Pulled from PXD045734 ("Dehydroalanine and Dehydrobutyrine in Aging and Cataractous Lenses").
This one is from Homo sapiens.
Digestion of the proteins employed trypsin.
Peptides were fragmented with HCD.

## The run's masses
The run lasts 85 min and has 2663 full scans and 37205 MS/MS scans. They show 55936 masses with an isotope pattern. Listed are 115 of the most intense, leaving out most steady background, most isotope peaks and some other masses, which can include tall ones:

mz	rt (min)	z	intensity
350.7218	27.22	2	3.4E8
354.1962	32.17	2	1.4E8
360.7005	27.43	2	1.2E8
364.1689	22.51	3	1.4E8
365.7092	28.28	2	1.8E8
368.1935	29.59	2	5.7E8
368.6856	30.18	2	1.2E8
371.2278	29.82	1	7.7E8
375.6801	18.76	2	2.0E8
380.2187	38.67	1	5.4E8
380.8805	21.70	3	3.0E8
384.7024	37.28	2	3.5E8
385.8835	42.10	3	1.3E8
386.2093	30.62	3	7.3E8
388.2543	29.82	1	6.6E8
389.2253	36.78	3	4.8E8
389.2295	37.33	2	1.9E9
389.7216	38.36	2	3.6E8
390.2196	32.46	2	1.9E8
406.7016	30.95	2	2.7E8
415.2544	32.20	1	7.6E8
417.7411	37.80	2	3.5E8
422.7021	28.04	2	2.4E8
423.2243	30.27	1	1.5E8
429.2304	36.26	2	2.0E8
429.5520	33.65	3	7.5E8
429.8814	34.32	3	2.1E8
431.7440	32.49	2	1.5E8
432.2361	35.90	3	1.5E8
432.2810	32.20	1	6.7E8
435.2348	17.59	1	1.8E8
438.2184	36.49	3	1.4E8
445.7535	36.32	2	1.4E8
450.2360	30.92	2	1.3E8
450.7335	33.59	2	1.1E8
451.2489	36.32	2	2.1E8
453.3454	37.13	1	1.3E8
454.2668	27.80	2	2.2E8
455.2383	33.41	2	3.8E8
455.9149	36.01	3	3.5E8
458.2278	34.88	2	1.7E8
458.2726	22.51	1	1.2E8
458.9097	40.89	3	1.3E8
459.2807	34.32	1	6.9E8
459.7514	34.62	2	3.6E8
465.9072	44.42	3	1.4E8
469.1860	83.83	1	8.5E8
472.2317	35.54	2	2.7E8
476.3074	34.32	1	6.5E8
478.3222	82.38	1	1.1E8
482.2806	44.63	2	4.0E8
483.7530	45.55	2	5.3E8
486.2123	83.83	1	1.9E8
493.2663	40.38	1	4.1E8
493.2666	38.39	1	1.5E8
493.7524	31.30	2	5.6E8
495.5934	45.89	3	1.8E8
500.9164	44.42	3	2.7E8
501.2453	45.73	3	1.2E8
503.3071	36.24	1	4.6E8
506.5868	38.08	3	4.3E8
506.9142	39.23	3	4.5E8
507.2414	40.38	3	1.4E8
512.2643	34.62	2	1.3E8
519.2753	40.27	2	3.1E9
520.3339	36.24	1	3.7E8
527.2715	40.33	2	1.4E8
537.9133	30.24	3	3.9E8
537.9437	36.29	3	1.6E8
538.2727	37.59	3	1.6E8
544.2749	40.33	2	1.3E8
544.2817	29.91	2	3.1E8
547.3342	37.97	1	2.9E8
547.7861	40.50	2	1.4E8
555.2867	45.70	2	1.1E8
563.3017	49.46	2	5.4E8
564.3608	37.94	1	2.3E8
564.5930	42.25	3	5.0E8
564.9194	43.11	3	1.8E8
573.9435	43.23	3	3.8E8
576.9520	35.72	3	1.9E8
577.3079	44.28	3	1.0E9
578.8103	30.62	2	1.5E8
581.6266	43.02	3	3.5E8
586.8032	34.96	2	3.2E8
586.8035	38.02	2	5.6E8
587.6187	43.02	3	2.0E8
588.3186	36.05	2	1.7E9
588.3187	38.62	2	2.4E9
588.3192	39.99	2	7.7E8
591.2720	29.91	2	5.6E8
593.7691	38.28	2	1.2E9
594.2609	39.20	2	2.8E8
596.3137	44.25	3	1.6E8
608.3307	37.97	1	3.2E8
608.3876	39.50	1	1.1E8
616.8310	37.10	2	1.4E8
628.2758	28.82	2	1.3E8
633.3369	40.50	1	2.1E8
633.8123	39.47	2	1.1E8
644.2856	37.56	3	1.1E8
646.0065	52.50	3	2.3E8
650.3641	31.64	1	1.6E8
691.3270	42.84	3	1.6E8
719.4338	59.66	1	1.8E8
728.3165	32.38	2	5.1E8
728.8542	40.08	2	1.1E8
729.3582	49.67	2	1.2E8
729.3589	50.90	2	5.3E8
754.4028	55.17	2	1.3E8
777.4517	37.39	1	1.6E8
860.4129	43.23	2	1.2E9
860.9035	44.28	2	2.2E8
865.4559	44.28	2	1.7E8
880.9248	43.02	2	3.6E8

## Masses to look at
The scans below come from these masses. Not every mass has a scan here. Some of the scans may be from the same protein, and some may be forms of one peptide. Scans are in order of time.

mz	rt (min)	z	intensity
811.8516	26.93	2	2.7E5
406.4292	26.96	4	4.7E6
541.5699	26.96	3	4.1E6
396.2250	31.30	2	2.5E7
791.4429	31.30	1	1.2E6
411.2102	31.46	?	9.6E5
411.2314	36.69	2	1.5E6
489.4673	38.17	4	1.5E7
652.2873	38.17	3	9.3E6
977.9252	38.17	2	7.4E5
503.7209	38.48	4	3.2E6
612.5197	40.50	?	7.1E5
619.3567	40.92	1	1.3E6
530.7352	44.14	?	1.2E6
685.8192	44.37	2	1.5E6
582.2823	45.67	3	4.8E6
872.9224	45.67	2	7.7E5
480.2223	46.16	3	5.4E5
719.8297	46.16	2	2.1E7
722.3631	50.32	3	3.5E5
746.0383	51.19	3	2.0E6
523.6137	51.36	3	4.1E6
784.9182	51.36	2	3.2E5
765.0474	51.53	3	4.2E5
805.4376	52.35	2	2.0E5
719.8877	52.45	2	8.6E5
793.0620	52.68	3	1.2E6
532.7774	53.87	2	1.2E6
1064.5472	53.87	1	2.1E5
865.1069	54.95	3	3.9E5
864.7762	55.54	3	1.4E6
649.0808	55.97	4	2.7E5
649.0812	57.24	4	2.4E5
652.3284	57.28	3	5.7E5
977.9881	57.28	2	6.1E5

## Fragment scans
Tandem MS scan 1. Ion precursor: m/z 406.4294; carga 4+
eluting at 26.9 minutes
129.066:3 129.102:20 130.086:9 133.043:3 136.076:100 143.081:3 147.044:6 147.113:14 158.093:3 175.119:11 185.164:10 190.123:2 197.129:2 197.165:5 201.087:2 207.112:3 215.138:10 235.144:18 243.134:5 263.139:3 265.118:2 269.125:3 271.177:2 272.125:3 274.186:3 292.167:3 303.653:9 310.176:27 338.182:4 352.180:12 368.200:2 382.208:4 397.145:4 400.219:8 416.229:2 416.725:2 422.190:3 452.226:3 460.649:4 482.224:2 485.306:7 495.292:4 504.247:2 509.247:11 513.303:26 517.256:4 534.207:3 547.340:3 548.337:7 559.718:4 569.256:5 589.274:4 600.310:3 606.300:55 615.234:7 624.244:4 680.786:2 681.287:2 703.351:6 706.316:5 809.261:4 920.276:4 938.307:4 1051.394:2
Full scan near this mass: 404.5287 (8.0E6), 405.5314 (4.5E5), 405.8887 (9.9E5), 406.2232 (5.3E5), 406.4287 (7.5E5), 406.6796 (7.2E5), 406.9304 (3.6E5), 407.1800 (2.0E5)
Fragment assignments:
147.113  y1 +K
310.176  y2 +Y
482.224  y4 +GD
569.256  y5 +S
706.316  y6 +H
422.190  y7²⁺ +H
559.718  y9²⁺ +C[Carbamidomethyl]D
624.244  y10²⁺ +E
680.786  y11²⁺ +L
263.139  b2 +YV
129.102  y1-H2O
130.086  y1-NH3
292.167  y2-H2O
615.234  y10-H2O²⁺
235.144  a2
397.145  internal HSGD
133.043  C(cam) immonium
136.076  Y immonium
681.287  y11²⁺ 13C
Possible sequences:
#1 YVLEC[Carbamidomethyl]DHHSGDYK (99%)

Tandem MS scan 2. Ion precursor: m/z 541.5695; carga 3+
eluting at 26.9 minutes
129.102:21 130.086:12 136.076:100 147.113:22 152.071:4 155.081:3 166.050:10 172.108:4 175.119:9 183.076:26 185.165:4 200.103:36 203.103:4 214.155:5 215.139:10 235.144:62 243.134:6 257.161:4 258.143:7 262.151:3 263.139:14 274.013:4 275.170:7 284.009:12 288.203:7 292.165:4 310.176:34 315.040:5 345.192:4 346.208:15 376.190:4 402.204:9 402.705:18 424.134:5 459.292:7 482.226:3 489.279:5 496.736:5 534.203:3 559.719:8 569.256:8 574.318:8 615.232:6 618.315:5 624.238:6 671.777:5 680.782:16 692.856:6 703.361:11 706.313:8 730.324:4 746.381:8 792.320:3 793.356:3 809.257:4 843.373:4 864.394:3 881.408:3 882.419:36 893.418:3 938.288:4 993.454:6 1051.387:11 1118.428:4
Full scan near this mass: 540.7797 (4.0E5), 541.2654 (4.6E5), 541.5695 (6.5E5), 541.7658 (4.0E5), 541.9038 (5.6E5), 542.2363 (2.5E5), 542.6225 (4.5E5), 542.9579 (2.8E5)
The same neutral mass as scan 1, in a different charge state and at about the same time. Recurring here: scan 1's y1, y2, y4, y5, y6, y9²⁺, y10²⁺ and y11²⁺.
Fragment assignments:
147.113  y1 +K
310.176  y2 +Y
482.226  y4 +GD
569.256  y5 +S
706.313  y6 +H
843.373  y7 +H
1118.428  y9 +C[Carbamidomethyl]D
559.719  y9²⁺
624.238  y10²⁺ +E
680.782  y11²⁺ +L
263.139  b2 +YV
129.102  y1-H2O
130.086  y1-NH3
292.165  y2-H2O
615.232  y10-H2O²⁺
671.777  y11-H2O²⁺
235.144  a2
215.139  internal LE-CO
243.134  internal LE
136.076  Y immonium
Possible sequences:
#1 YVLEC[Carbamidomethyl]DHHSGDYK (99%)

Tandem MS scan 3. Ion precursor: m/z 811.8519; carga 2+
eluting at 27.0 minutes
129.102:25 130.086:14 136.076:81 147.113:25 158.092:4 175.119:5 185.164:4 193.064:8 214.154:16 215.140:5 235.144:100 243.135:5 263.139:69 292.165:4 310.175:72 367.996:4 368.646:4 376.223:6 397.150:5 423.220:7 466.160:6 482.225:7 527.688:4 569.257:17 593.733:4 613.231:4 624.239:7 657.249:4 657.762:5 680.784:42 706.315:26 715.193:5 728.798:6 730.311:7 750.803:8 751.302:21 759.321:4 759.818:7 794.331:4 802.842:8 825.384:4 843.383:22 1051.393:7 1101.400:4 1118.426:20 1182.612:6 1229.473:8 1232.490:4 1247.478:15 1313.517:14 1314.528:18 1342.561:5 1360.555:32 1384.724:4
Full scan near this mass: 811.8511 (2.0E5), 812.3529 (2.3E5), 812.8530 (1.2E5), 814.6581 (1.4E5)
The same neutral mass as scan 1, in a different charge state and at about the same time. Shared peaks include scan 1's b2, y1, y2, y4, y5, y6, y10²⁺ and y11²⁺.
Fragment assignments:
147.113  y1 +K
310.175  y2 +Y
482.225  y4 +GD
569.257  y5 +S
706.315  y6 +H
843.383  y7 +H
1118.426  y9 +C[Carbamidomethyl]D
1247.478  y10 +E
624.239  y10²⁺
1360.555  y11 +L
680.784  y11²⁺
730.311  y12²⁺ +V
263.139  b2 +YV
376.223  b3 +L
1313.517  b11
129.102  y1-H2O
130.086  y1-NH3
292.165  y2-H2O
1101.400  y9-NH3
1229.473  y10-H2O
1342.561  y11-H2O
235.144  a2
802.842  p-H2O²⁺
215.140  internal LE-CO
243.135  internal LE
136.076  Y immonium
1314.528  b11 13C
Possible sequences:
#1 YVLEC[Carbamidomethyl]DHHSGDYK (99%)

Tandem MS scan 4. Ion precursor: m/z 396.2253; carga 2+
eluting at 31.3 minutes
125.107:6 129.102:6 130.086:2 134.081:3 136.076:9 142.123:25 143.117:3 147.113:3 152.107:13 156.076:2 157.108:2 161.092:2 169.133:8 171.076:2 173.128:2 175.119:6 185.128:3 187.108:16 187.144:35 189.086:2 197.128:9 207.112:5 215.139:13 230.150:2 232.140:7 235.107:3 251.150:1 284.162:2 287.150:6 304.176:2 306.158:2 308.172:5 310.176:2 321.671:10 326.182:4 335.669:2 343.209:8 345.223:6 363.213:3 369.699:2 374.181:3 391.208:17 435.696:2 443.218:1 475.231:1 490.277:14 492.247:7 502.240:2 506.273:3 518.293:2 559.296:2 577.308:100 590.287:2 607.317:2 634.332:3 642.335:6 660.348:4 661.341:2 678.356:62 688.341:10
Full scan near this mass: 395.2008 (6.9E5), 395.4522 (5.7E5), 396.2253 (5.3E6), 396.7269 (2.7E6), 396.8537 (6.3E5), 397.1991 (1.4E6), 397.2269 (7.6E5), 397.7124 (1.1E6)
Fragment assignments:
187.108  y2 +PA
343.209  y3 +R
490.277  y4 +F
577.308  y5 +S
678.356  y6 +T
215.139  b2 +LT
326.182  y3-NH3
559.296  y5-H2O
660.348  y6-H2O
197.128  b2-H2O
284.162  b3-H2O
187.144  a2
161.092  internal TS-CO
171.076  internal TS-H2O
189.086  internal TS
207.112  internal SF-CO
235.107  internal SF
304.176  internal FR
391.208  internal SFR
Possible sequences:
#1 LTSFRPA (99%)

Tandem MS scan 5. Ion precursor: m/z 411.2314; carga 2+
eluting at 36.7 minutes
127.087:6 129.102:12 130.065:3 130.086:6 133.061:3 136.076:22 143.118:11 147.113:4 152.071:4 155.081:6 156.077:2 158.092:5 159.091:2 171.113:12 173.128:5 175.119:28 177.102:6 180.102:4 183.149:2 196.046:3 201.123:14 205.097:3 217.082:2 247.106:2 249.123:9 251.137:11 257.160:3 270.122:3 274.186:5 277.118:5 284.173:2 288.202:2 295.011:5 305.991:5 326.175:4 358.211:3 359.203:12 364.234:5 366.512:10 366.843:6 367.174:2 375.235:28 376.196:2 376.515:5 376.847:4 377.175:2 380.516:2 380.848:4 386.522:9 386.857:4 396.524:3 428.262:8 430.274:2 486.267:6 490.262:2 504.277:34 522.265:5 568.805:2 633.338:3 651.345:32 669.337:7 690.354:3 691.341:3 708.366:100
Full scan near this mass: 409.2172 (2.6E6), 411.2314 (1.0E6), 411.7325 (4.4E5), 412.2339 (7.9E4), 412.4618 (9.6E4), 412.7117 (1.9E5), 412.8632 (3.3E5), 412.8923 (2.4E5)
Fragment assignments:
175.119  y1 +R
274.186  y2 +V
375.235  y3 +T
504.277  y4 +E
651.345  y5 +F
326.175  y5²⁺
708.366  y6 +G
171.113  b2 +LG
158.092  y1-NH3
257.160  y2-NH3
358.211  y3-NH3
486.267  y4-H2O
633.338  y5-H2O
690.354  y6-H2O
691.341  y6-NH3
143.118  a2
173.128  internal TV-CO
177.102  internal GF-CO
201.123  internal TV
205.097  internal GF
249.123  internal FE-CO
277.118  internal FE
Possible sequences:
#1 LGFETVR (99%)

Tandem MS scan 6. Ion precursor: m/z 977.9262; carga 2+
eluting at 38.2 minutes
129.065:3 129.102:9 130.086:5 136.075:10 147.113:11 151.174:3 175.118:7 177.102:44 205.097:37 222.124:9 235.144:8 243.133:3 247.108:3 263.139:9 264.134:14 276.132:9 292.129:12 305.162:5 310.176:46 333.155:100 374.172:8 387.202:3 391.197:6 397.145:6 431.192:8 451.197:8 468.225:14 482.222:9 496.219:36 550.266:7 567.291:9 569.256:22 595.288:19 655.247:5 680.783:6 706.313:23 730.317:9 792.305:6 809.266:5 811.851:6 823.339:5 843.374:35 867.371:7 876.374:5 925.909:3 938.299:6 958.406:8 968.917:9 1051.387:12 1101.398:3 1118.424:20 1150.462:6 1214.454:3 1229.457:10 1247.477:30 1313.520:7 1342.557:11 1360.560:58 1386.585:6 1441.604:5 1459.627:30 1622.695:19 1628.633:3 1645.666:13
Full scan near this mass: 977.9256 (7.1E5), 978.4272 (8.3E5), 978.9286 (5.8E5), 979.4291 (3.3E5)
Against scan 3, the neutral mass is about 332.15 Da heavier. Shared peaks include that scan's y5, y6, y7, y9, y10, y11, y11²⁺ and y12²⁺. Shifted by that mass: that scan's b2 to 595.288 (b5 here), b11 to 1645.666 (b14 here).
Fragment assignments:
147.113  y1 +K
310.176  y2 +Y
482.222  y4 +GD
569.256  y5 +S
706.313  y6 +H
843.374  y7 +H
958.406  y8 +D
1118.424  y9 +C[Carbamidomethyl]
1247.477  y10 +E
1360.560  y11 +L
680.783  y11²⁺
1459.627  y12 +V
730.317  y12²⁺
1622.695  y13 +Y
811.851  y13²⁺
205.097  b2 +GF
333.155  b3 +Q
496.219  b4 +Y
595.288  b5 +V
1386.585  b11
1645.666  b14 +SGD
823.339  b14²⁺
129.102  y1-H2O
130.086  y1-NH3
1101.398  y9-NH3
1229.457  y10-H2O
1342.557  y11-H2O
1441.604  y12-H2O
867.371  y14-NH3²⁺
1628.633  b14-NH3
177.102  a2
305.162  a3
468.225  a4
567.291  a5
968.917  p-H2O²⁺
235.144  internal YV-CO
243.133  internal LE
263.139  internal YV
264.134  internal QY-CO
276.132  internal FQ
292.129  internal QY
391.197  internal QYV
397.145  internal HSGD
136.075  Y immonium
Possible sequences:
#1 GFQYVLEC[Carbamidomethyl]DHHSGDYK (99%)

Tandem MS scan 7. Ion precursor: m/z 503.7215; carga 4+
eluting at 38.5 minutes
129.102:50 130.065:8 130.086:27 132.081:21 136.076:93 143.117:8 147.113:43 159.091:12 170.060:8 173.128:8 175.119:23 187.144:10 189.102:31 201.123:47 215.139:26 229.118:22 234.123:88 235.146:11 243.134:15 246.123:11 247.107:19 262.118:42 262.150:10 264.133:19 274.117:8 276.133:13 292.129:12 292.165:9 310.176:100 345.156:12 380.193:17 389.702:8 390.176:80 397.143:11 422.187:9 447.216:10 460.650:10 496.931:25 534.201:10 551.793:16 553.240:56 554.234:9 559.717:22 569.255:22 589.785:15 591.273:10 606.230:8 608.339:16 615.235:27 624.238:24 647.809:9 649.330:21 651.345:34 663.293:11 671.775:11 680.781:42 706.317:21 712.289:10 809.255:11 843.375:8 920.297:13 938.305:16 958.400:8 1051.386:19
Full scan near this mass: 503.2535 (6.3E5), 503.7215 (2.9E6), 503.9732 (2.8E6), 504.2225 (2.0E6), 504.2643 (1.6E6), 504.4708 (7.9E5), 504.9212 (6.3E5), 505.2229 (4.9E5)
Against scan 6, this peptide measures about 57.02 Da heavier. The peaks in common include that scan's y1, y2, y5, y6, y7, y8 and y11²⁺. Shifted by that mass: that scan's b2 to 262.118, b3 to 390.176, b4 to 553.240.
Fragment assignments:
147.113  y1 +K
310.176  y2 +Y
569.255  y5 +SGD
706.317  y6 +H
843.375  y7 +H
422.187  y7²⁺
958.400  y8 +D
559.717  y9²⁺ +C[Carbamidomethyl]
624.238  y10²⁺ +E
680.781  y11²⁺ +L
262.118  b2 +[Carbamidomethyl]-GF
390.176  b3 +Q
553.240  b4 +Y
129.102  y1-H2O
130.086  y1-NH3
292.165  y2-H2O
615.235  y10-H2O²⁺
671.775  y11-H2O²⁺
234.123  a2
215.139  internal LE-CO
243.134  internal LE
264.133  internal QY-CO
276.133  internal FQ
292.129  internal QY
397.143  internal HSGD
136.076  Y immonium
Possible sequences:
#1 [Carbamidomethyl]-GFQYVLEC[Carbamidomethyl]DHHSGDYK (75%)

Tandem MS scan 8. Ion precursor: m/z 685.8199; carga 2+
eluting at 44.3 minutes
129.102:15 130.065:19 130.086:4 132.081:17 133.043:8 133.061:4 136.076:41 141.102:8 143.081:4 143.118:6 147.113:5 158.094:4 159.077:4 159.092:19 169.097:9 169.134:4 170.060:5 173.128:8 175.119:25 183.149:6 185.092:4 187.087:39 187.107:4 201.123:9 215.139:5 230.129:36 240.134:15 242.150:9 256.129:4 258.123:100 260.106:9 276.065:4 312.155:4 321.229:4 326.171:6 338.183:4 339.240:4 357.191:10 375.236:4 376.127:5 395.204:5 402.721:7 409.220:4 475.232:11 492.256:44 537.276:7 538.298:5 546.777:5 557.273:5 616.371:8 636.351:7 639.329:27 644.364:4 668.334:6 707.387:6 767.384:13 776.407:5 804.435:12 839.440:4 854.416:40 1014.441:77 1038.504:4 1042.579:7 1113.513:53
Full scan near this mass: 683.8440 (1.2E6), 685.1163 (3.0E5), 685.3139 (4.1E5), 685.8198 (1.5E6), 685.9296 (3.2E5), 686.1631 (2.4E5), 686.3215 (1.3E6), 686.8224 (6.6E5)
Fragment assignments:
175.119  y1 +R
338.183  y2 +Y
395.204  y3 +G
492.256  y4 +P
639.329  y5 +F
767.384  y6 +Q
854.416  y7 +S
1014.441  y8 +C[Carbamidomethyl]
1113.513  y9 +V
258.123  b2 +AW
357.191  b3 +V
158.094  y1-NH3
475.232  y4-NH3
230.129  a2
260.106  internal VC[Carbamidomethyl]
376.127  internal C[Carbamidomethyl]SQ
133.043  C(cam) immonium
136.076  Y immonium
159.092  W immonium
Possible sequences:
#1 AWVC[Carbamidomethyl]SQFPGYR (99%)

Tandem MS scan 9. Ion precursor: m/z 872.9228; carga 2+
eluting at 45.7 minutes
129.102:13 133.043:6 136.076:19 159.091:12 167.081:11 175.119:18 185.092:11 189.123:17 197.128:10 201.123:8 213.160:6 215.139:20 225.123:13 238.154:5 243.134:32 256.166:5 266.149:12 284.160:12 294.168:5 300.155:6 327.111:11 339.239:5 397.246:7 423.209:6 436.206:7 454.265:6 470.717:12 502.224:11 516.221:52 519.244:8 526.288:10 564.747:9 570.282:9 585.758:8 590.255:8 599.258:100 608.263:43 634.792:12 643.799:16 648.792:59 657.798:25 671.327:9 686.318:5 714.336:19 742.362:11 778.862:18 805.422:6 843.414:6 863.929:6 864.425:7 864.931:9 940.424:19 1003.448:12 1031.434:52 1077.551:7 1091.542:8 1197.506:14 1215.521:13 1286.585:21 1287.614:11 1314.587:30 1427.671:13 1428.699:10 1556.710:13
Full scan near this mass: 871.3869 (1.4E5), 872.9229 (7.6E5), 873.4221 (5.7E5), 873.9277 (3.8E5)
Fragment assignments:
189.123  y2 +LG
294.168  b2 +RH
423.209  b3 +E
570.282  b4 +F
671.327  b5 +T
742.362  b6 +A
436.206  b7²⁺ +E
1031.434  b8 +C[Carbamidomethyl]
516.221  b8²⁺
564.747  b9²⁺ +P
1215.521  b10 +S
608.263  b10²⁺
1314.587  b11 +V
657.798  b11²⁺
1427.671  b12 +L
714.336  b12²⁺
1556.710  b13 +E
778.862  b13²⁺
300.155  y3-H2O
1197.506  b10-H2O
599.258  b10-H2O²⁺
648.792  b11-H2O²⁺
1286.585  a11
167.081  internal PS-H2O
185.092  internal PS
213.160  internal VL
215.139  internal LE-CO
225.123  internal LE-H2O
243.134  internal LE
266.149  internal PSV-H2O
284.160  internal PSV
397.246  internal PSVL
526.288  internal PSVLE
133.043  C(cam) immonium
Possible sequences:
#1 RHEFTAEC[Carbamidomethyl]PSVLELG (99%)

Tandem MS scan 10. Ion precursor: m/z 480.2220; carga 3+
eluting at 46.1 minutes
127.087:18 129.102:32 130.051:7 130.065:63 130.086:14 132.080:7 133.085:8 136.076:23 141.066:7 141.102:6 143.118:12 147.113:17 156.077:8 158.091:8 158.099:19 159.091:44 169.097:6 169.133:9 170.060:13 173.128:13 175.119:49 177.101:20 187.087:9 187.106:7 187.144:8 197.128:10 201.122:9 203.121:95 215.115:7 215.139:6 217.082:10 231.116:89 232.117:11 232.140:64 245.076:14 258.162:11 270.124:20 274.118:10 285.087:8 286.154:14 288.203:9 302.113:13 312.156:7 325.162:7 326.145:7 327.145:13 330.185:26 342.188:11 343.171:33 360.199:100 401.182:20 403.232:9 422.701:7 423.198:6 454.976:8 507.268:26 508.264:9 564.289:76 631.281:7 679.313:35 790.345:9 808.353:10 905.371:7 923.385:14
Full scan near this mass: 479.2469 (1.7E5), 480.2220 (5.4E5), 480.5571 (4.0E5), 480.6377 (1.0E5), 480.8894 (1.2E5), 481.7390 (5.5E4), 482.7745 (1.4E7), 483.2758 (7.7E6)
Fragment assignments:
175.119  y1 +R
232.140  y2 +G
360.199  y3 +Q
507.268  y4 +F
564.289  y5 +G
679.313  y6 +D
808.353  y7 +E
923.385  y8 +D
231.116  b2 +MV
330.185  b3 +V
158.091  y1-NH3
215.115  y2-NH3
342.188  y3-H2O
343.171  y3-NH3
790.345  y7-H2O
905.371  y8-H2O
203.121  a2
217.082  internal DE-CO
245.076  internal DE
258.162  internal VW-CO
274.118  internal WD-CO
286.154  internal VW
302.113  internal WD
401.182  internal VWD
159.091  W immonium
232.117  b2 13C
Possible sequences:
#1 MVVWDEDGFQGR (99%)

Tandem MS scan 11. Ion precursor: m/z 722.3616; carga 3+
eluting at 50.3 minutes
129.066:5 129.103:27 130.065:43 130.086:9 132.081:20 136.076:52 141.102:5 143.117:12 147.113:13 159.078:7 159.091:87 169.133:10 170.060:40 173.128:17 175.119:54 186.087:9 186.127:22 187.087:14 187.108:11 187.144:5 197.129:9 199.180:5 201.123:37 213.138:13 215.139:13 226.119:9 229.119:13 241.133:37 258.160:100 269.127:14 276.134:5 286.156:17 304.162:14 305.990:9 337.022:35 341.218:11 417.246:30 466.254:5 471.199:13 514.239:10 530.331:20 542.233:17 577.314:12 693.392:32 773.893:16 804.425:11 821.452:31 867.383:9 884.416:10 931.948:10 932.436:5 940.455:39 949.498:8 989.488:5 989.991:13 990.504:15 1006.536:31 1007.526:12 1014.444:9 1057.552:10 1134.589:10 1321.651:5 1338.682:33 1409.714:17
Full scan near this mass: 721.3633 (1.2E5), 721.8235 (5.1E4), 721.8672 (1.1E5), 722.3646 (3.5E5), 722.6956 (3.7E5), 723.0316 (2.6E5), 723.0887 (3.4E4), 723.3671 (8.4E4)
Fragment assignments:
175.119  y1 +R
304.162  y2 +E
417.246  y3 +L
530.331  y4 +I
693.392  y5 +Y
821.452  y6 +Q
1006.536  y8 +GQ
1134.589  y9 +Q
1338.682  y11 +GF
1409.714  y12 +A
773.893  y13²⁺ +H
940.455  y16²⁺ +GFE
989.991  y17²⁺ +V
286.156  b2 +WV
804.425  y6-NH3
466.254  y7-H2O²⁺
1321.651  y11-NH3
931.948  y16-NH3²⁺
258.160  a2
129.066  internal AG
186.087  internal QG
276.134  internal FQ
471.199  internal GFEH
136.076  Y immonium
159.091  W immonium
Possible sequences:
#1 WVGFEHAGFQGQQYILER (99%)

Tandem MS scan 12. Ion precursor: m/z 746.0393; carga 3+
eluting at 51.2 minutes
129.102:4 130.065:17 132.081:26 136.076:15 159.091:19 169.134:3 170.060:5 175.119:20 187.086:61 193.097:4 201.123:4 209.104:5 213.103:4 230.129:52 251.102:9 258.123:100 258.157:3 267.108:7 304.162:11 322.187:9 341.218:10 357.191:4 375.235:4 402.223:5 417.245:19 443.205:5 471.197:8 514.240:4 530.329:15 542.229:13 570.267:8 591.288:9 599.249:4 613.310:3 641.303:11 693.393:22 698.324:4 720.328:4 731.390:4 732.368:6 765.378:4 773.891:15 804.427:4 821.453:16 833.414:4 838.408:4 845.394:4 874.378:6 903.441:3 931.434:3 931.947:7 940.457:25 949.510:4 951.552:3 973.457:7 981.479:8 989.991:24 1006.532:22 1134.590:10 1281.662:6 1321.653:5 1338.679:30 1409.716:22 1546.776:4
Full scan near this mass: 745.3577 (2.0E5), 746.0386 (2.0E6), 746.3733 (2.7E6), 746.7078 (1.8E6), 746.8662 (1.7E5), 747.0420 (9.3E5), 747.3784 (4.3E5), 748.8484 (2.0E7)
Against scan 11, this peptide measures about 71.03 Da heavier. Shared peaks include scan 11's y6, y8, y9, y11, y12, y13²⁺, y16²⁺ and y17²⁺. Moved by the same mass: that scan's b2 to 357.191 (b3 here).
Fragment assignments:
175.119  y1 +R
304.162  y2 +E
417.245  y3 +L
530.329  y4 +I
693.393  y5 +Y
821.453  y6 +Q
949.510  y7 +Q
1006.532  y8 +G
1134.590  y9 +Q
1281.662  y10 +F
1338.679  y11 +G
1409.716  y12 +A
1546.776  y13 +H
773.891  y13²⁺
838.408  y14²⁺ +E
940.457  y16²⁺ +GF
989.991  y17²⁺ +V
258.123  b2 +AW
357.191  b3 +V
804.427  y6-NH3
402.223  y6-H2O²⁺
1321.653  y11-NH3
765.378  y13-NH3²⁺
903.441  y15-NH3²⁺
931.947  y16-NH3²⁺
981.479  y17-NH3²⁺
230.129  a2
209.104  internal HA
267.108  internal EH
471.197  internal GFEH
136.076  Y immonium
159.091  W immonium
Possible sequences:
#1 AWVGFEHAGFQGQQYILER (99%)

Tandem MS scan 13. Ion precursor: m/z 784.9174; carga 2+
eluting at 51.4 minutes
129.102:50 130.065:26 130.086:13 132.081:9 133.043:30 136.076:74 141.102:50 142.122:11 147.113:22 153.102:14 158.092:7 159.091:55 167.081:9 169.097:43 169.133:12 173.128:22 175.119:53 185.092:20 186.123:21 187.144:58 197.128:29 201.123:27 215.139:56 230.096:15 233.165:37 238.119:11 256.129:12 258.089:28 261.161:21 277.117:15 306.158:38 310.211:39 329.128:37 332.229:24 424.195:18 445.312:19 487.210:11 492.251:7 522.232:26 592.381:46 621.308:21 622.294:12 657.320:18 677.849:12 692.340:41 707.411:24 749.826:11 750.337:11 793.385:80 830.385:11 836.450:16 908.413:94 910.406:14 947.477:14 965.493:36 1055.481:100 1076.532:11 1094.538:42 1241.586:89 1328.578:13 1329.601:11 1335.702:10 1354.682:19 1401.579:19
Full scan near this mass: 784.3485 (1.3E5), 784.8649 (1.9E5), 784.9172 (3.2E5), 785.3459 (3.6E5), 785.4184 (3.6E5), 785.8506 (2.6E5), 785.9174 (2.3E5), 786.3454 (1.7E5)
Fragment assignments:
147.113  y1 +K
332.229  y3 +GK
445.312  y4 +L
592.381  y5 +F
707.411  y6 +N[Deamidated]
836.450  y7 +E
965.493  y8 +Q[Deamidated]
1094.538  y9 +E
621.308  y10²⁺ +F
1354.682  y11 +I
677.849  y11²⁺
215.139  b2 +LT
129.102  y1-H2O
130.086  y1-NH3
947.477  y8-H2O
1076.532  y9-H2O
197.128  b2-H2O
310.211  b3-H2O
187.144  a2
Possible sequences:
#1 LTIFEQ[Deamidated]EN[Deamidated]FLGKK (99%)

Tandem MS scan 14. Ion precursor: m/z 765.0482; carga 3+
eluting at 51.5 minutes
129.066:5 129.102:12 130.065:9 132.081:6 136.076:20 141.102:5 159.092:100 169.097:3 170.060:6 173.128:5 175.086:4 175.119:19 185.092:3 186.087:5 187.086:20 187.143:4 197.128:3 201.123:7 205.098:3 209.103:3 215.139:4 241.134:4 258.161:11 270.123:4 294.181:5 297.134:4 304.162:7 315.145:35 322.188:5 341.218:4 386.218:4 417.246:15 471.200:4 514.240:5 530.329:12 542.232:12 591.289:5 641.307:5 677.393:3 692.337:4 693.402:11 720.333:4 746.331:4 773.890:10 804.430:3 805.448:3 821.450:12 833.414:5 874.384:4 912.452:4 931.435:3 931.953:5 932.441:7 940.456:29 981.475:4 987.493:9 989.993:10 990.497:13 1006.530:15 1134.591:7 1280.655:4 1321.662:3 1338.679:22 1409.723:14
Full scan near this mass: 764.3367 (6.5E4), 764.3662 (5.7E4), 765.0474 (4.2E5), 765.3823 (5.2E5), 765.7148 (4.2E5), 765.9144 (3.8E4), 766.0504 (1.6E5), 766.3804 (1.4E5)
Relative to scan 12, this peptide measures about 57.03 Da heavier. The peaks in common include scan 12's y6, y8, y9, y11, y12, y13²⁺, y16²⁺ and y17²⁺. Shifted by that mass: scan 12's b2 to 315.145 (b3 here).
Fragment assignments:
175.119  y1 +R
304.162  y2 +E
417.246  y3 +L
530.329  y4 +I
821.450  y6 +QY
1006.530  y8 +GQ
1134.591  y9 +Q
1338.679  y11 +GF
1409.723  y12 +A
773.890  y13²⁺ +H
940.456  y16²⁺ +GFE
989.993  y17²⁺ +V
129.066  b2 +GA
315.145  b3 +W
804.430  y6-NH3
1321.662  y11-NH3
981.475  y17-NH3²⁺
297.134  b3-H2O
186.087  internal QG
205.098  internal GF
209.103  internal HA
471.200  internal GFEH
136.076  Y immonium
159.092  W immonium
990.497  y17²⁺ 13C
Possible sequences:
#1 GAWVGFEHAGFQGQQYILER (99%)

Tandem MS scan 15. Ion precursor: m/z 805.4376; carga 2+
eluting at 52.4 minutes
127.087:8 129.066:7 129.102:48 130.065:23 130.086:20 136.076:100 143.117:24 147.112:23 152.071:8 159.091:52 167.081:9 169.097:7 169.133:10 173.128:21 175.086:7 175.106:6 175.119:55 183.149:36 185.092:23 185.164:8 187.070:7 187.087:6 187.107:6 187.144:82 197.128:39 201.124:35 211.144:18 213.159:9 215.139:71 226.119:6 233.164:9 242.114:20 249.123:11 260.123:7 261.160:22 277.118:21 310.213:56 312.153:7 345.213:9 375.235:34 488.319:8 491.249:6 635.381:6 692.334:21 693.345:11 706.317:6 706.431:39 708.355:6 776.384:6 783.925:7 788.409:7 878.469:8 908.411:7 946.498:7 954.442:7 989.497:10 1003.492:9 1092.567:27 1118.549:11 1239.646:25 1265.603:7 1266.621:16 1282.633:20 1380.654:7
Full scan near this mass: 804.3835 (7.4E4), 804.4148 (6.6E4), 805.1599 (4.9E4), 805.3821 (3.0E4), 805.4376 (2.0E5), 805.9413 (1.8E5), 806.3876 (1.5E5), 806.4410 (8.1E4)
Fragment assignments:
147.112  y1 +K
375.235  y3 +GK[Carbamyl]
488.319  y4 +L
635.381  y5 +F
878.469  y7 +EN
1282.633  y10 +FEQ
215.139  b2 +LT
129.102  y1-H2O
130.086  y1-NH3
989.497  y8-NH3
1118.549  y9-NH3
1265.603  y10-NH3
197.128  b2-H2O
310.213  b3-H2O
187.144  a2
491.249  internal TIFE
Possible sequences:
#1 LTIFEQENFLGK[Carbamyl]K (90%)

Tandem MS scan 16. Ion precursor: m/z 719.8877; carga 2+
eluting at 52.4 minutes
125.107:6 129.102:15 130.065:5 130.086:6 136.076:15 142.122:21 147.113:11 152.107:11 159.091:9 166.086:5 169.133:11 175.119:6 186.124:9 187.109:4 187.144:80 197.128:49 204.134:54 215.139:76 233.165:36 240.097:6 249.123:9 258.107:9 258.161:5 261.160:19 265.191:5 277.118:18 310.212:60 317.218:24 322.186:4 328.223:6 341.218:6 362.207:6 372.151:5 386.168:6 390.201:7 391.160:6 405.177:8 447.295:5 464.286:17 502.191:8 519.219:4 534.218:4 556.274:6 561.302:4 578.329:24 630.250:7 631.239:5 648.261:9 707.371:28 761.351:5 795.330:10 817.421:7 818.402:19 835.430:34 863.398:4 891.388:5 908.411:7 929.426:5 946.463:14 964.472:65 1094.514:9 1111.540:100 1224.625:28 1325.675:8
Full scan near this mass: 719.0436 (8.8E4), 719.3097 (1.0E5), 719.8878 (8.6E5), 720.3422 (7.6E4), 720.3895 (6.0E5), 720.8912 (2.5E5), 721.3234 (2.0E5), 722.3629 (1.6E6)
Relative to scan 13, this peptide measures about 130.06 Da lighter. Shared peaks include that scan's b2 and y1. Shifted by that mass, divided by the ion's charge: scan 13's y8 to 835.430 (y7 here), y9 to 964.472 (y8 here), y10²⁺ to 556.274 (y9²⁺ here), y11 to 1224.625 (y10 here).
Fragment assignments:
147.113  y1 +K
204.134  y2 +G
317.218  y3 +L
464.286  y4 +F
578.329  y5 +N
707.371  y6 +E
835.430  y7 +Q
964.472  y8 +E
1111.540  y9 +F
556.274  y9²⁺
1224.625  y10 +I
1325.675  y11 +T
215.139  b2 +LT
328.223  b3 +I
129.102  y1-H2O
130.086  y1-NH3
186.124  y2-H2O
187.109  y2-NH3
561.302  y5-NH3
817.421  y7-H2O
818.402  y7-NH3
946.463  y8-H2O
1094.514  y9-NH3
197.128  b2-H2O
310.212  b3-H2O
187.144  a2
233.165  internal IF-CO
240.097  internal EQ-H2O
249.123  internal FE-CO
258.107  internal EQ
261.160  internal IF
277.118  internal FE
362.207  internal TIF
372.151  internal QEN
390.201  internal IFE
391.160  internal ENF
405.177  internal FEQ
519.219  internal QENF
534.218  internal FEQE
Possible sequences:
#1 LTIFEQENFLGK (99%)

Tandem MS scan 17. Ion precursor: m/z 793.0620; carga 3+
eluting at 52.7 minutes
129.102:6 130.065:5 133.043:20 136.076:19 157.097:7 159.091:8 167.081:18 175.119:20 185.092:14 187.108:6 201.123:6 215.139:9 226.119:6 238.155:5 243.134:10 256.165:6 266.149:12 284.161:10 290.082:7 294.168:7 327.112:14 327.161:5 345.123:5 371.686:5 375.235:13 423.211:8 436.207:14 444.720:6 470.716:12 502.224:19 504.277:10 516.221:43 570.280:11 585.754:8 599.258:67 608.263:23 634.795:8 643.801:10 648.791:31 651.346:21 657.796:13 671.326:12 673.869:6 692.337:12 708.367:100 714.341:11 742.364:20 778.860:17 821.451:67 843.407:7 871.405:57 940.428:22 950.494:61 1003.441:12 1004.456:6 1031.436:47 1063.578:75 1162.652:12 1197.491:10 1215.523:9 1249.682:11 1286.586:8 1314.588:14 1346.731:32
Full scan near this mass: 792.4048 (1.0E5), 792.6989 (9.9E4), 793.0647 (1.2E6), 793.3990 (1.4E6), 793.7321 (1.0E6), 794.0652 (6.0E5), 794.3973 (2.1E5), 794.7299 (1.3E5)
Relative to scan 9, this peptide measures about 632.33 Da heavier. Shared peaks include that scan's b8, b8²⁺, b10, b10²⁺, b11, b11²⁺, b12²⁺ and b13²⁺. Shifted by that mass: that scan's y2 to 821.451 (y7 here).
Fragment assignments:
175.119  y1 +R
375.235  y3 +TV
504.277  y4 +E
651.346  y5 +F
708.367  y6 +G
821.451  y7 +L
950.494  y8 +E
1063.578  y9 +L
1162.652  y10 +V
1249.682  y11 +S
1346.731  y12 +P
673.869  y12²⁺
294.168  b2 +RH
423.211  b3 +E
570.280  b4 +F
671.326  b5 +T
742.364  b6 +A
371.686  b6²⁺
871.405  b7 +E
436.207  b7²⁺
1031.436  b8 +C[Carbamidomethyl]
516.221  b8²⁺
1215.523  b10 +PS
608.263  b10²⁺
1314.588  b11 +V
657.796  b11²⁺
714.341  b12²⁺ +L
778.860  b13²⁺ +E
327.161  b5-H2O²⁺
599.258  b10-H2O²⁺
648.791  b11-H2O²⁺
843.407  a7
1003.441  a8
1286.586  a11
157.097  internal PS-CO
167.081  internal PS-H2O
185.092  internal PS
187.108  internal SV
201.123  internal TV
215.139  internal LE-CO
243.134  internal LE
266.149  internal PSV-H2O
284.161  internal PSV
290.082  internal EC[Carbamidomethyl]
327.112  internal C[Carbamidomethyl]PS-H2O
345.123  internal C[Carbamidomethyl]PS
133.043  C(cam) immonium
Possible sequences:
#1 RHEFTAEC[Carbamidomethyl]PSVLELGFETVR (99%)

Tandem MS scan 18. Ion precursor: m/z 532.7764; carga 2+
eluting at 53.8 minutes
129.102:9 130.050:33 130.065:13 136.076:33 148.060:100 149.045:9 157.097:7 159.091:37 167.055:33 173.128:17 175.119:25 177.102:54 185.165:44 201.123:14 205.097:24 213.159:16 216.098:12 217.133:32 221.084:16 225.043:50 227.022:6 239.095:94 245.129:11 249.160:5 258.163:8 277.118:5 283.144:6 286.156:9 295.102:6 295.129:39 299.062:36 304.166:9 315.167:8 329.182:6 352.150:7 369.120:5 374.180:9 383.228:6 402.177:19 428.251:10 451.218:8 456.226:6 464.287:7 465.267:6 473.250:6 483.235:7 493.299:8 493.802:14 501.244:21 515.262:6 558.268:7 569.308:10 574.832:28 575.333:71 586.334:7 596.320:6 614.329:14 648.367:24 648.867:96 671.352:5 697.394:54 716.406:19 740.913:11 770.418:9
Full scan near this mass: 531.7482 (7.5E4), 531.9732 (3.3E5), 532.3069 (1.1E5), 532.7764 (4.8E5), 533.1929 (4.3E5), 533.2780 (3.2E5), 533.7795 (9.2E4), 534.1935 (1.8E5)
Fragment assignments:
148.060  y1 +E
295.129  y2 +F
352.150  y3 +G
451.218  y4 +V
213.159  b2 +VL
428.251  b5 +SGA
614.329  b6 +W
770.418  b8 +VG
130.050  y1-H2O
277.118  y2-H2O
596.320  b6-H2O
185.165  a2
586.334  a6
216.098  internal SGA
304.166  internal VGF
329.182  internal LSGA
402.177  internal SGAW
159.091  W immonium
Possible sequences:
#1 VLSGAWVGFE (99%)

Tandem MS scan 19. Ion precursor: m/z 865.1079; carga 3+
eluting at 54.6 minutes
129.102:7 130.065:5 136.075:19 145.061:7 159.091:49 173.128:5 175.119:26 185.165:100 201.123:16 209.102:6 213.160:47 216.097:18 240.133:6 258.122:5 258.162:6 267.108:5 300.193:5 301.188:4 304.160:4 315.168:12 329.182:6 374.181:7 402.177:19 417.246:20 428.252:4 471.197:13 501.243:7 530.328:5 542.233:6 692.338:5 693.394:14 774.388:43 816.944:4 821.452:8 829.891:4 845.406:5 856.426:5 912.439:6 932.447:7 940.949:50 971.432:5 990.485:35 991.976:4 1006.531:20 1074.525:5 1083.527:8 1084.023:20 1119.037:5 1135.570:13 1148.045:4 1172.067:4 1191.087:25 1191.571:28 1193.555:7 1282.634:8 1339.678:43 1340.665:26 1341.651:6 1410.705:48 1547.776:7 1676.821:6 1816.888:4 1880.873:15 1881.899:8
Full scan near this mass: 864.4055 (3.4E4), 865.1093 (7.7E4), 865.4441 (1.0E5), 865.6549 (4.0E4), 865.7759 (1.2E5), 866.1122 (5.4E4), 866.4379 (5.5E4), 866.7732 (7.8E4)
Against scan 14, this peptide measures about 300.18 Da heavier. Recurring here: scan 14's y1, y2, y3, y4, y6 and y8.
Fragment assignments:
175.119  y1 +R
304.160  y2 +E
417.246  y3 +L
530.328  y4 +I
693.394  y5 +Y
821.452  y6 +Q
1006.531  y8 +GQ
1135.570  y9 +Q[Deamidated]
1282.634  y10 +F
1339.678  y11 +G
1410.705  y12 +A
1547.776  y13 +H
774.388  y13²⁺
1676.821  y14 +E
912.439  y15²⁺ +F
1880.873  y16 +G
940.949  y16²⁺
990.485  y17²⁺ +V
1083.527  y18²⁺ +W
1119.037  y19²⁺ +A
1191.087  y21²⁺ +SG
213.160  b2 +VL
300.193  b3 +S
428.252  b5 +GA
829.891  y14-H2O²⁺
932.447  y16-NH3²⁺
1074.525  y18-H2O²⁺
185.165  a2
145.061  internal SG
173.128  internal LS-CO
201.123  internal LS
209.102  internal HA
216.097  internal SGA
258.122  internal AW
267.108  internal EH
329.182  internal LSGA
402.177  internal SGAW
471.197  internal GFEH
136.075  Y immonium
159.091  W immonium
1084.023  y18²⁺ 13C
Possible sequences:
#1 VLSGAWVGFEHAGFQ[Deamidated]GQQYILER (99%)

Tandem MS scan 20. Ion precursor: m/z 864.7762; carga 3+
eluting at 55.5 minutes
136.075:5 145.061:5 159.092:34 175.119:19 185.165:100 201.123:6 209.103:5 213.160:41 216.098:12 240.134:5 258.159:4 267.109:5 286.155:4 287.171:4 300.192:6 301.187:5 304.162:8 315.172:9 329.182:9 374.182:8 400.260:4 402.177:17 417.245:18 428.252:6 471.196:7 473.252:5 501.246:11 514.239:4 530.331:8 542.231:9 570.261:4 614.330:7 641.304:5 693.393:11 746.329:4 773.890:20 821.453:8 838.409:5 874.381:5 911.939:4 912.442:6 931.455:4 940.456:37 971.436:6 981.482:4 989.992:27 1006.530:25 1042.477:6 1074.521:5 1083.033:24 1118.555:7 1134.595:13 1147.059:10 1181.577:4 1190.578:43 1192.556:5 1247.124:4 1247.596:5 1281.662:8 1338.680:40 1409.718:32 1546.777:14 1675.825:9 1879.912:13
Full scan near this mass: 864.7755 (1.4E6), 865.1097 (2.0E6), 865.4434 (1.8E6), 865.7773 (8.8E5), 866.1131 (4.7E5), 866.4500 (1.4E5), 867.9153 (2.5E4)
Against scan 19, this peptide measures about 1.00 Da lighter. The peaks in common include that scan's b5, y1, y2, y3, y4, y5, y6 and y8. Moved by the same mass: that scan's y9 to 1134.595, y10 to 1281.662, y11 to 1338.680, y12 to 1409.718, y13 to 1546.777.
Fragment assignments:
175.119  y1 +R
304.162  y2 +E
417.245  y3 +L
530.331  y4 +I
693.393  y5 +Y
821.453  y6 +Q
1006.530  y8 +GQ
1134.595  y9 +Q
1281.662  y10 +F
1338.680  y11 +G
1409.718  y12 +A
1546.777  y13 +H
773.890  y13²⁺
1675.825  y14 +E
838.409  y14²⁺
911.939  y15²⁺ +F
1879.912  y16 +G
940.456  y16²⁺
989.992  y17²⁺ +V
1083.033  y18²⁺ +W
1118.555  y19²⁺ +A
1147.059  y20²⁺ +G
1190.578  y21²⁺ +S
1247.124  y22²⁺ +L
213.160  b2 +VL
300.192  b3 +S
428.252  b5 +GA
614.330  b6 +W
286.155  y2-H2O
931.455  y16-H2O²⁺
981.482  y17-NH3²⁺
1074.521  y18-NH3²⁺
1181.577  y21-H2O²⁺
185.165  a2
145.061  internal SG
201.123  internal LS
209.103  internal HA
216.098  internal SGA
267.109  internal EH
329.182  internal LSGA
402.177  internal SGAW
471.196  internal GFEH
136.075  Y immonium
159.092  W immonium
912.442  y15²⁺ 13C
Possible sequences:
#1 VLSGAWVGFEHAGFQGQQYILER (99%)

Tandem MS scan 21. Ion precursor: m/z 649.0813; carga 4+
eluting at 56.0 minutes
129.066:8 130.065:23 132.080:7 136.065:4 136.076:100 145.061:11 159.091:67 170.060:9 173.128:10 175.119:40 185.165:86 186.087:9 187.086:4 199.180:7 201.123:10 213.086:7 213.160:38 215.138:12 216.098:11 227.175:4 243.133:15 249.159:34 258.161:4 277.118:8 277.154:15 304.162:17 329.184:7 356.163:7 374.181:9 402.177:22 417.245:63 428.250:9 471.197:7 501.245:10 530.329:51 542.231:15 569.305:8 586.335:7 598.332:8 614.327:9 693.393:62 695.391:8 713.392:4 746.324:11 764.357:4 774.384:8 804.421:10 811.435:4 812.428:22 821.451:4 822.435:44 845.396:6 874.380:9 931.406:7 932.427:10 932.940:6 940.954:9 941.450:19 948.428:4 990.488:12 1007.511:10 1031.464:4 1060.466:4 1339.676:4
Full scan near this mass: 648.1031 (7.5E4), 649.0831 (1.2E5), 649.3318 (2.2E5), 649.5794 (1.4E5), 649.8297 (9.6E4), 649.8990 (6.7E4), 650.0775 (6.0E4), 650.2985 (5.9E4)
The same neutral mass as scan 19, in a different charge state. A modification may sit on another residue here, which would move the fragments between the two sites. Recurring here: that scan's y1, y2, y3, y4, y5, y13²⁺, y16²⁺ and y17²⁺.
Fragment assignments:
175.119  y1 +R
304.162  y2 +E
417.245  y3 +L
530.329  y4 +I
693.393  y5 +Y
822.435  y6 +Q[Deamidated]
1007.511  y8 +GQ
774.384  y13²⁺
940.954  y16²⁺ +GFE
990.488  y17²⁺ +V
213.160  b2 +VL
428.250  b5 +SGA
614.327  b6 +W
713.392  b7 +V
804.421  y6-H2O
932.427  y16-NH3²⁺
695.391  b7-H2O
185.165  a2
586.335  a6
129.066  internal GA
145.061  internal SG
173.128  internal LS-CO
186.087  internal QG
199.180  internal IL-CO
201.123  internal LS
215.138  internal LE-CO
216.098  internal SGA
227.175  internal IL
243.133  internal LE
249.159  internal YI-CO
277.118  internal FE
277.154  internal YI
329.184  internal LSGA
402.177  internal SGAW
471.197  internal GFEH
136.076  Y immonium
159.091  W immonium
941.450  y16²⁺ 13C
Possible sequences:
#1 VLSGAWVGFEHAGFQGQQ[Deamidated]YILER (75%)
#2 VLSGAWVGFEHAGFQGQ[Deamidated]QYILER (20%)
Positional isomers that this scan does not fully resolve.

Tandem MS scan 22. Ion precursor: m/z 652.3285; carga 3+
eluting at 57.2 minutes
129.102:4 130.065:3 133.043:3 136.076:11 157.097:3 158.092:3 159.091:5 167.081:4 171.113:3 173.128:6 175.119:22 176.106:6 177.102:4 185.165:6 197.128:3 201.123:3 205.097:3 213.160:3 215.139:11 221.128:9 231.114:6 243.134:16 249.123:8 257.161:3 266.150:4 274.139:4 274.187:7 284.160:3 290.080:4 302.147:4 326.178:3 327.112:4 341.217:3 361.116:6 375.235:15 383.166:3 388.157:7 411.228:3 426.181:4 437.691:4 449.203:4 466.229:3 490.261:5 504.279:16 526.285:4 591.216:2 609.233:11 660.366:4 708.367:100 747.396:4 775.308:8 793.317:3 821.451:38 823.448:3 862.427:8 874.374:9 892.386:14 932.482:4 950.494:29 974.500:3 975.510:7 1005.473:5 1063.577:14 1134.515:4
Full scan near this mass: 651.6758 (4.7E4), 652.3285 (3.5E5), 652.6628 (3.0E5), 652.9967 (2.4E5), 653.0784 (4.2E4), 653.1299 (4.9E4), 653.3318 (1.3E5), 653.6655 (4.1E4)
Against scan 17, the neutral mass is about 422.20 Da lighter. Shared peaks include that scan's y1, y3, y4, y6, y7, y8 and y9. Moved by the same mass: that scan's b5 to 249.123 (b2 here), b7 to 449.203 (b4 here), b8 to 609.233 (b5 here), b10 to 793.317 (b7 here), b11 to 892.386 (b8 here).
Fragment assignments:
175.119  y1 +R
274.187  y2 +V
375.235  y3 +T
504.279  y4 +E
326.178  y5²⁺ +F
708.367  y6 +G
821.451  y7 +L
411.228  y7²⁺
950.494  y8 +E
1063.577  y9 +L
249.123  b2 +FT
449.203  b4 +AE
609.233  b5 +C[Carbamidomethyl]
793.317  b7 +PS
892.386  b8 +V
1005.473  b9 +L
1134.515  b10 +E
158.092  y1-NH3
257.161  y2-NH3
932.482  y8-H2O
231.114  b2-H2O
302.147  b3-H2O
775.308  b7-H2O
874.374  b8-H2O
221.128  a2
171.113  internal LG
173.128  internal TV-CO
177.102  internal GF-CO
185.165  internal VL-CO
201.123  internal TV
205.097  internal GF
213.160  internal VL
215.139  internal LE-CO
243.134  internal LE
266.150  internal PSV-H2O
284.160  internal PSV
290.080  internal EC[Carbamidomethyl]
361.116  internal AEC[Carbamidomethyl]
526.285  internal PSVLE
133.043  C(cam) immonium
Possible sequences:
#1 FTAEC[Carbamidomethyl]PSVLELGFETVR (99%)

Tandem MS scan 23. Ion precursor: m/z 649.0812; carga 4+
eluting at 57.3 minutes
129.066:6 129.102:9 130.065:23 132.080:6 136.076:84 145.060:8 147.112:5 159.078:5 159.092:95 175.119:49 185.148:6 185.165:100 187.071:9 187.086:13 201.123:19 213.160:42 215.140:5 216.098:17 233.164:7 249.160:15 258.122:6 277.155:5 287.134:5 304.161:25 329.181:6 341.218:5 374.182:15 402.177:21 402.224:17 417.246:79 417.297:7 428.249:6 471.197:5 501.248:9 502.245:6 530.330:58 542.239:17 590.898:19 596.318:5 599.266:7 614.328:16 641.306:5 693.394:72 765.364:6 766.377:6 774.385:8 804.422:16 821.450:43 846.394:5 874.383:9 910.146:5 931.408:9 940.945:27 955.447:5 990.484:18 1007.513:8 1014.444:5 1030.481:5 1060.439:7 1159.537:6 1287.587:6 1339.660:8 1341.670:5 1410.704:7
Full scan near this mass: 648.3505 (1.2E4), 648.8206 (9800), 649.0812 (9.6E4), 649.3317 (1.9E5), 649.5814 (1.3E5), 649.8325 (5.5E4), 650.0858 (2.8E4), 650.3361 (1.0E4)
Same neutral mass as scan 19, at another charge, but 3 min later. A modification may sit on another residue here, which would move the fragments between the two sites. The peaks in common include scan 19's y4, y5, y6, y11, y12, y13²⁺, y16²⁺ and y17²⁺.
Fragment assignments:
175.119  y1 +R
304.161  y2 +E
417.246  y3 +L
530.330  y4 +I
693.394  y5 +Y
821.450  y6 +Q
1007.513  y8 +GQ[Deamidated]
1339.660  y11 +GFQ
1410.704  y12 +A
774.385  y13²⁺ +H
940.945  y16²⁺ +GFE
990.484  y17²⁺ +V
765.364  y20³⁺ +GAW
213.160  b2 +VL
428.249  b5 +SGA
614.328  b6 +W
287.134  y2-NH3
804.422  y6-NH3
402.224  y6-H2O²⁺
596.318  b6-H2O
185.165  a2
129.066  internal GA
145.060  internal SG
187.071  internal GQ[Deamidated]
201.123  internal LS
216.098  internal SGA
249.160  internal YI-CO
258.122  internal AW
277.155  internal YI
329.181  internal LSGA
402.177  internal SGAW
471.197  internal GFEH
136.076  Y immonium
159.092  W immonium
Possible sequences:
#1 VLSGAWVGFEHAGFQGQ[Deamidated]QYILER (80%)
#2 VLSGAWVGFEHAGFQ[Deamidated]GQQYILER (15%)
Positional isomers that this scan does not fully resolve.

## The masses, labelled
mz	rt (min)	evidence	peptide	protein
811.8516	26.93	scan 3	YVLEC[Carbamidomethyl]DHHSGDYK	CRYBA4
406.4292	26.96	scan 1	YVLEC[Carbamidomethyl]DHHSGDYK	CRYBA4
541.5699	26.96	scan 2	YVLEC[Carbamidomethyl]DHHSGDYK	CRYBA4
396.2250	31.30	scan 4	LTSFRPA	CRYBA4 (or a close relative)
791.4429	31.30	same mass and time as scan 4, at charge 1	LTSFRPA	CRYBA4 (or a close relative)
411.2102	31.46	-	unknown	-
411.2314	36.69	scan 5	LGFETVR	CRYBA4
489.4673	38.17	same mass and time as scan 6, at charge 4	GFQYVLEC[Carbamidomethyl]DHHSGDYK	CRYBA4
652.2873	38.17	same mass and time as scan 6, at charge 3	GFQYVLEC[Carbamidomethyl]DHHSGDYK	CRYBA4
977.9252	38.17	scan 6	GFQYVLEC[Carbamidomethyl]DHHSGDYK	CRYBA4
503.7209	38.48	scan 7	[Carbamidomethyl]-GFQYVLEC[Carbamidomethyl]DHHSGDYK (uncertain)	CRYBA4, if the peptide is right
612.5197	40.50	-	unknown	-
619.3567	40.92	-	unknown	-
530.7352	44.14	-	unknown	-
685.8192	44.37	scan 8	AWVC[Carbamidomethyl]SQFPGYR	CRYBA4
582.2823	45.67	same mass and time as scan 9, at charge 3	RHEFTAEC[Carbamidomethyl]PSVLELG	CRYBA4
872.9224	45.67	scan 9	RHEFTAEC[Carbamidomethyl]PSVLELG	CRYBA4
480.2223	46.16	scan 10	MVVWDEDGFQGR	CRYBA4
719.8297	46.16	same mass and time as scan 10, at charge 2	MVVWDEDGFQGR	CRYBA4
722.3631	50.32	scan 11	WVGFEHAGFQGQQYILER	CRYBA4
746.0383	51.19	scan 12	AWVGFEHAGFQGQQYILER	CRYBA4
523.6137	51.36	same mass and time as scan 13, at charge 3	LTIFEQ[Deamidated]EN[Deamidated]FLGKK	CRYBA4
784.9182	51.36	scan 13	LTIFEQ[Deamidated]EN[Deamidated]FLGKK	CRYBA4
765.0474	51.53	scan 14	GAWVGFEHAGFQGQQYILER	CRYBA4
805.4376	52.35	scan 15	LTIFEQENFLGK[Carbamyl]K	CRYBA4
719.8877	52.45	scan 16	LTIFEQENFLGK	CRYBA4
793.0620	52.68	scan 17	RHEFTAEC[Carbamidomethyl]PSVLELGFETVR	CRYBA4
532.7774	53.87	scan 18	VLSGAWVGFE	CRYBA4
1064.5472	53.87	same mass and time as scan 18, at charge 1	VLSGAWVGFE	CRYBA4
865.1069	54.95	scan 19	VLSGAWVGFEHAGFQ[Deamidated]GQQYILER	CRYBA4
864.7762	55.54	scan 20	VLSGAWVGFEHAGFQGQQYILER	CRYBA4
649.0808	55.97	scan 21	VLSGAWVGFEHAGFQGQQ[Deamidated]YILER (site uncertain)	CRYBA4
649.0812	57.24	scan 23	VLSGAWVGFEHAGFQGQ[Deamidated]QYILER (site uncertain)	CRYBA4
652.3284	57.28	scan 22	FTAEC[Carbamidomethyl]PSVLELGFETVR	CRYBA4
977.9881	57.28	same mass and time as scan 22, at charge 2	FTAEC[Carbamidomethyl]PSVLELGFETVR	CRYBA4

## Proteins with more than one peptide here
- Scans 1, 2, 3, 4, 5, 6, 8, 9, 10, 11, 12, 13, 14, 15, 16, 17, 18, 19, 20, 21, 22 and 23: 16 peptides of Beta-crystallin A4 (CRYBA4, P53673). These scans cover residues 14-45, 49-71, 91-97, 107-119 and 148-174 of its 196 residues. 1 of the peptides could also come from a close relative. Scan 7 may belong here too.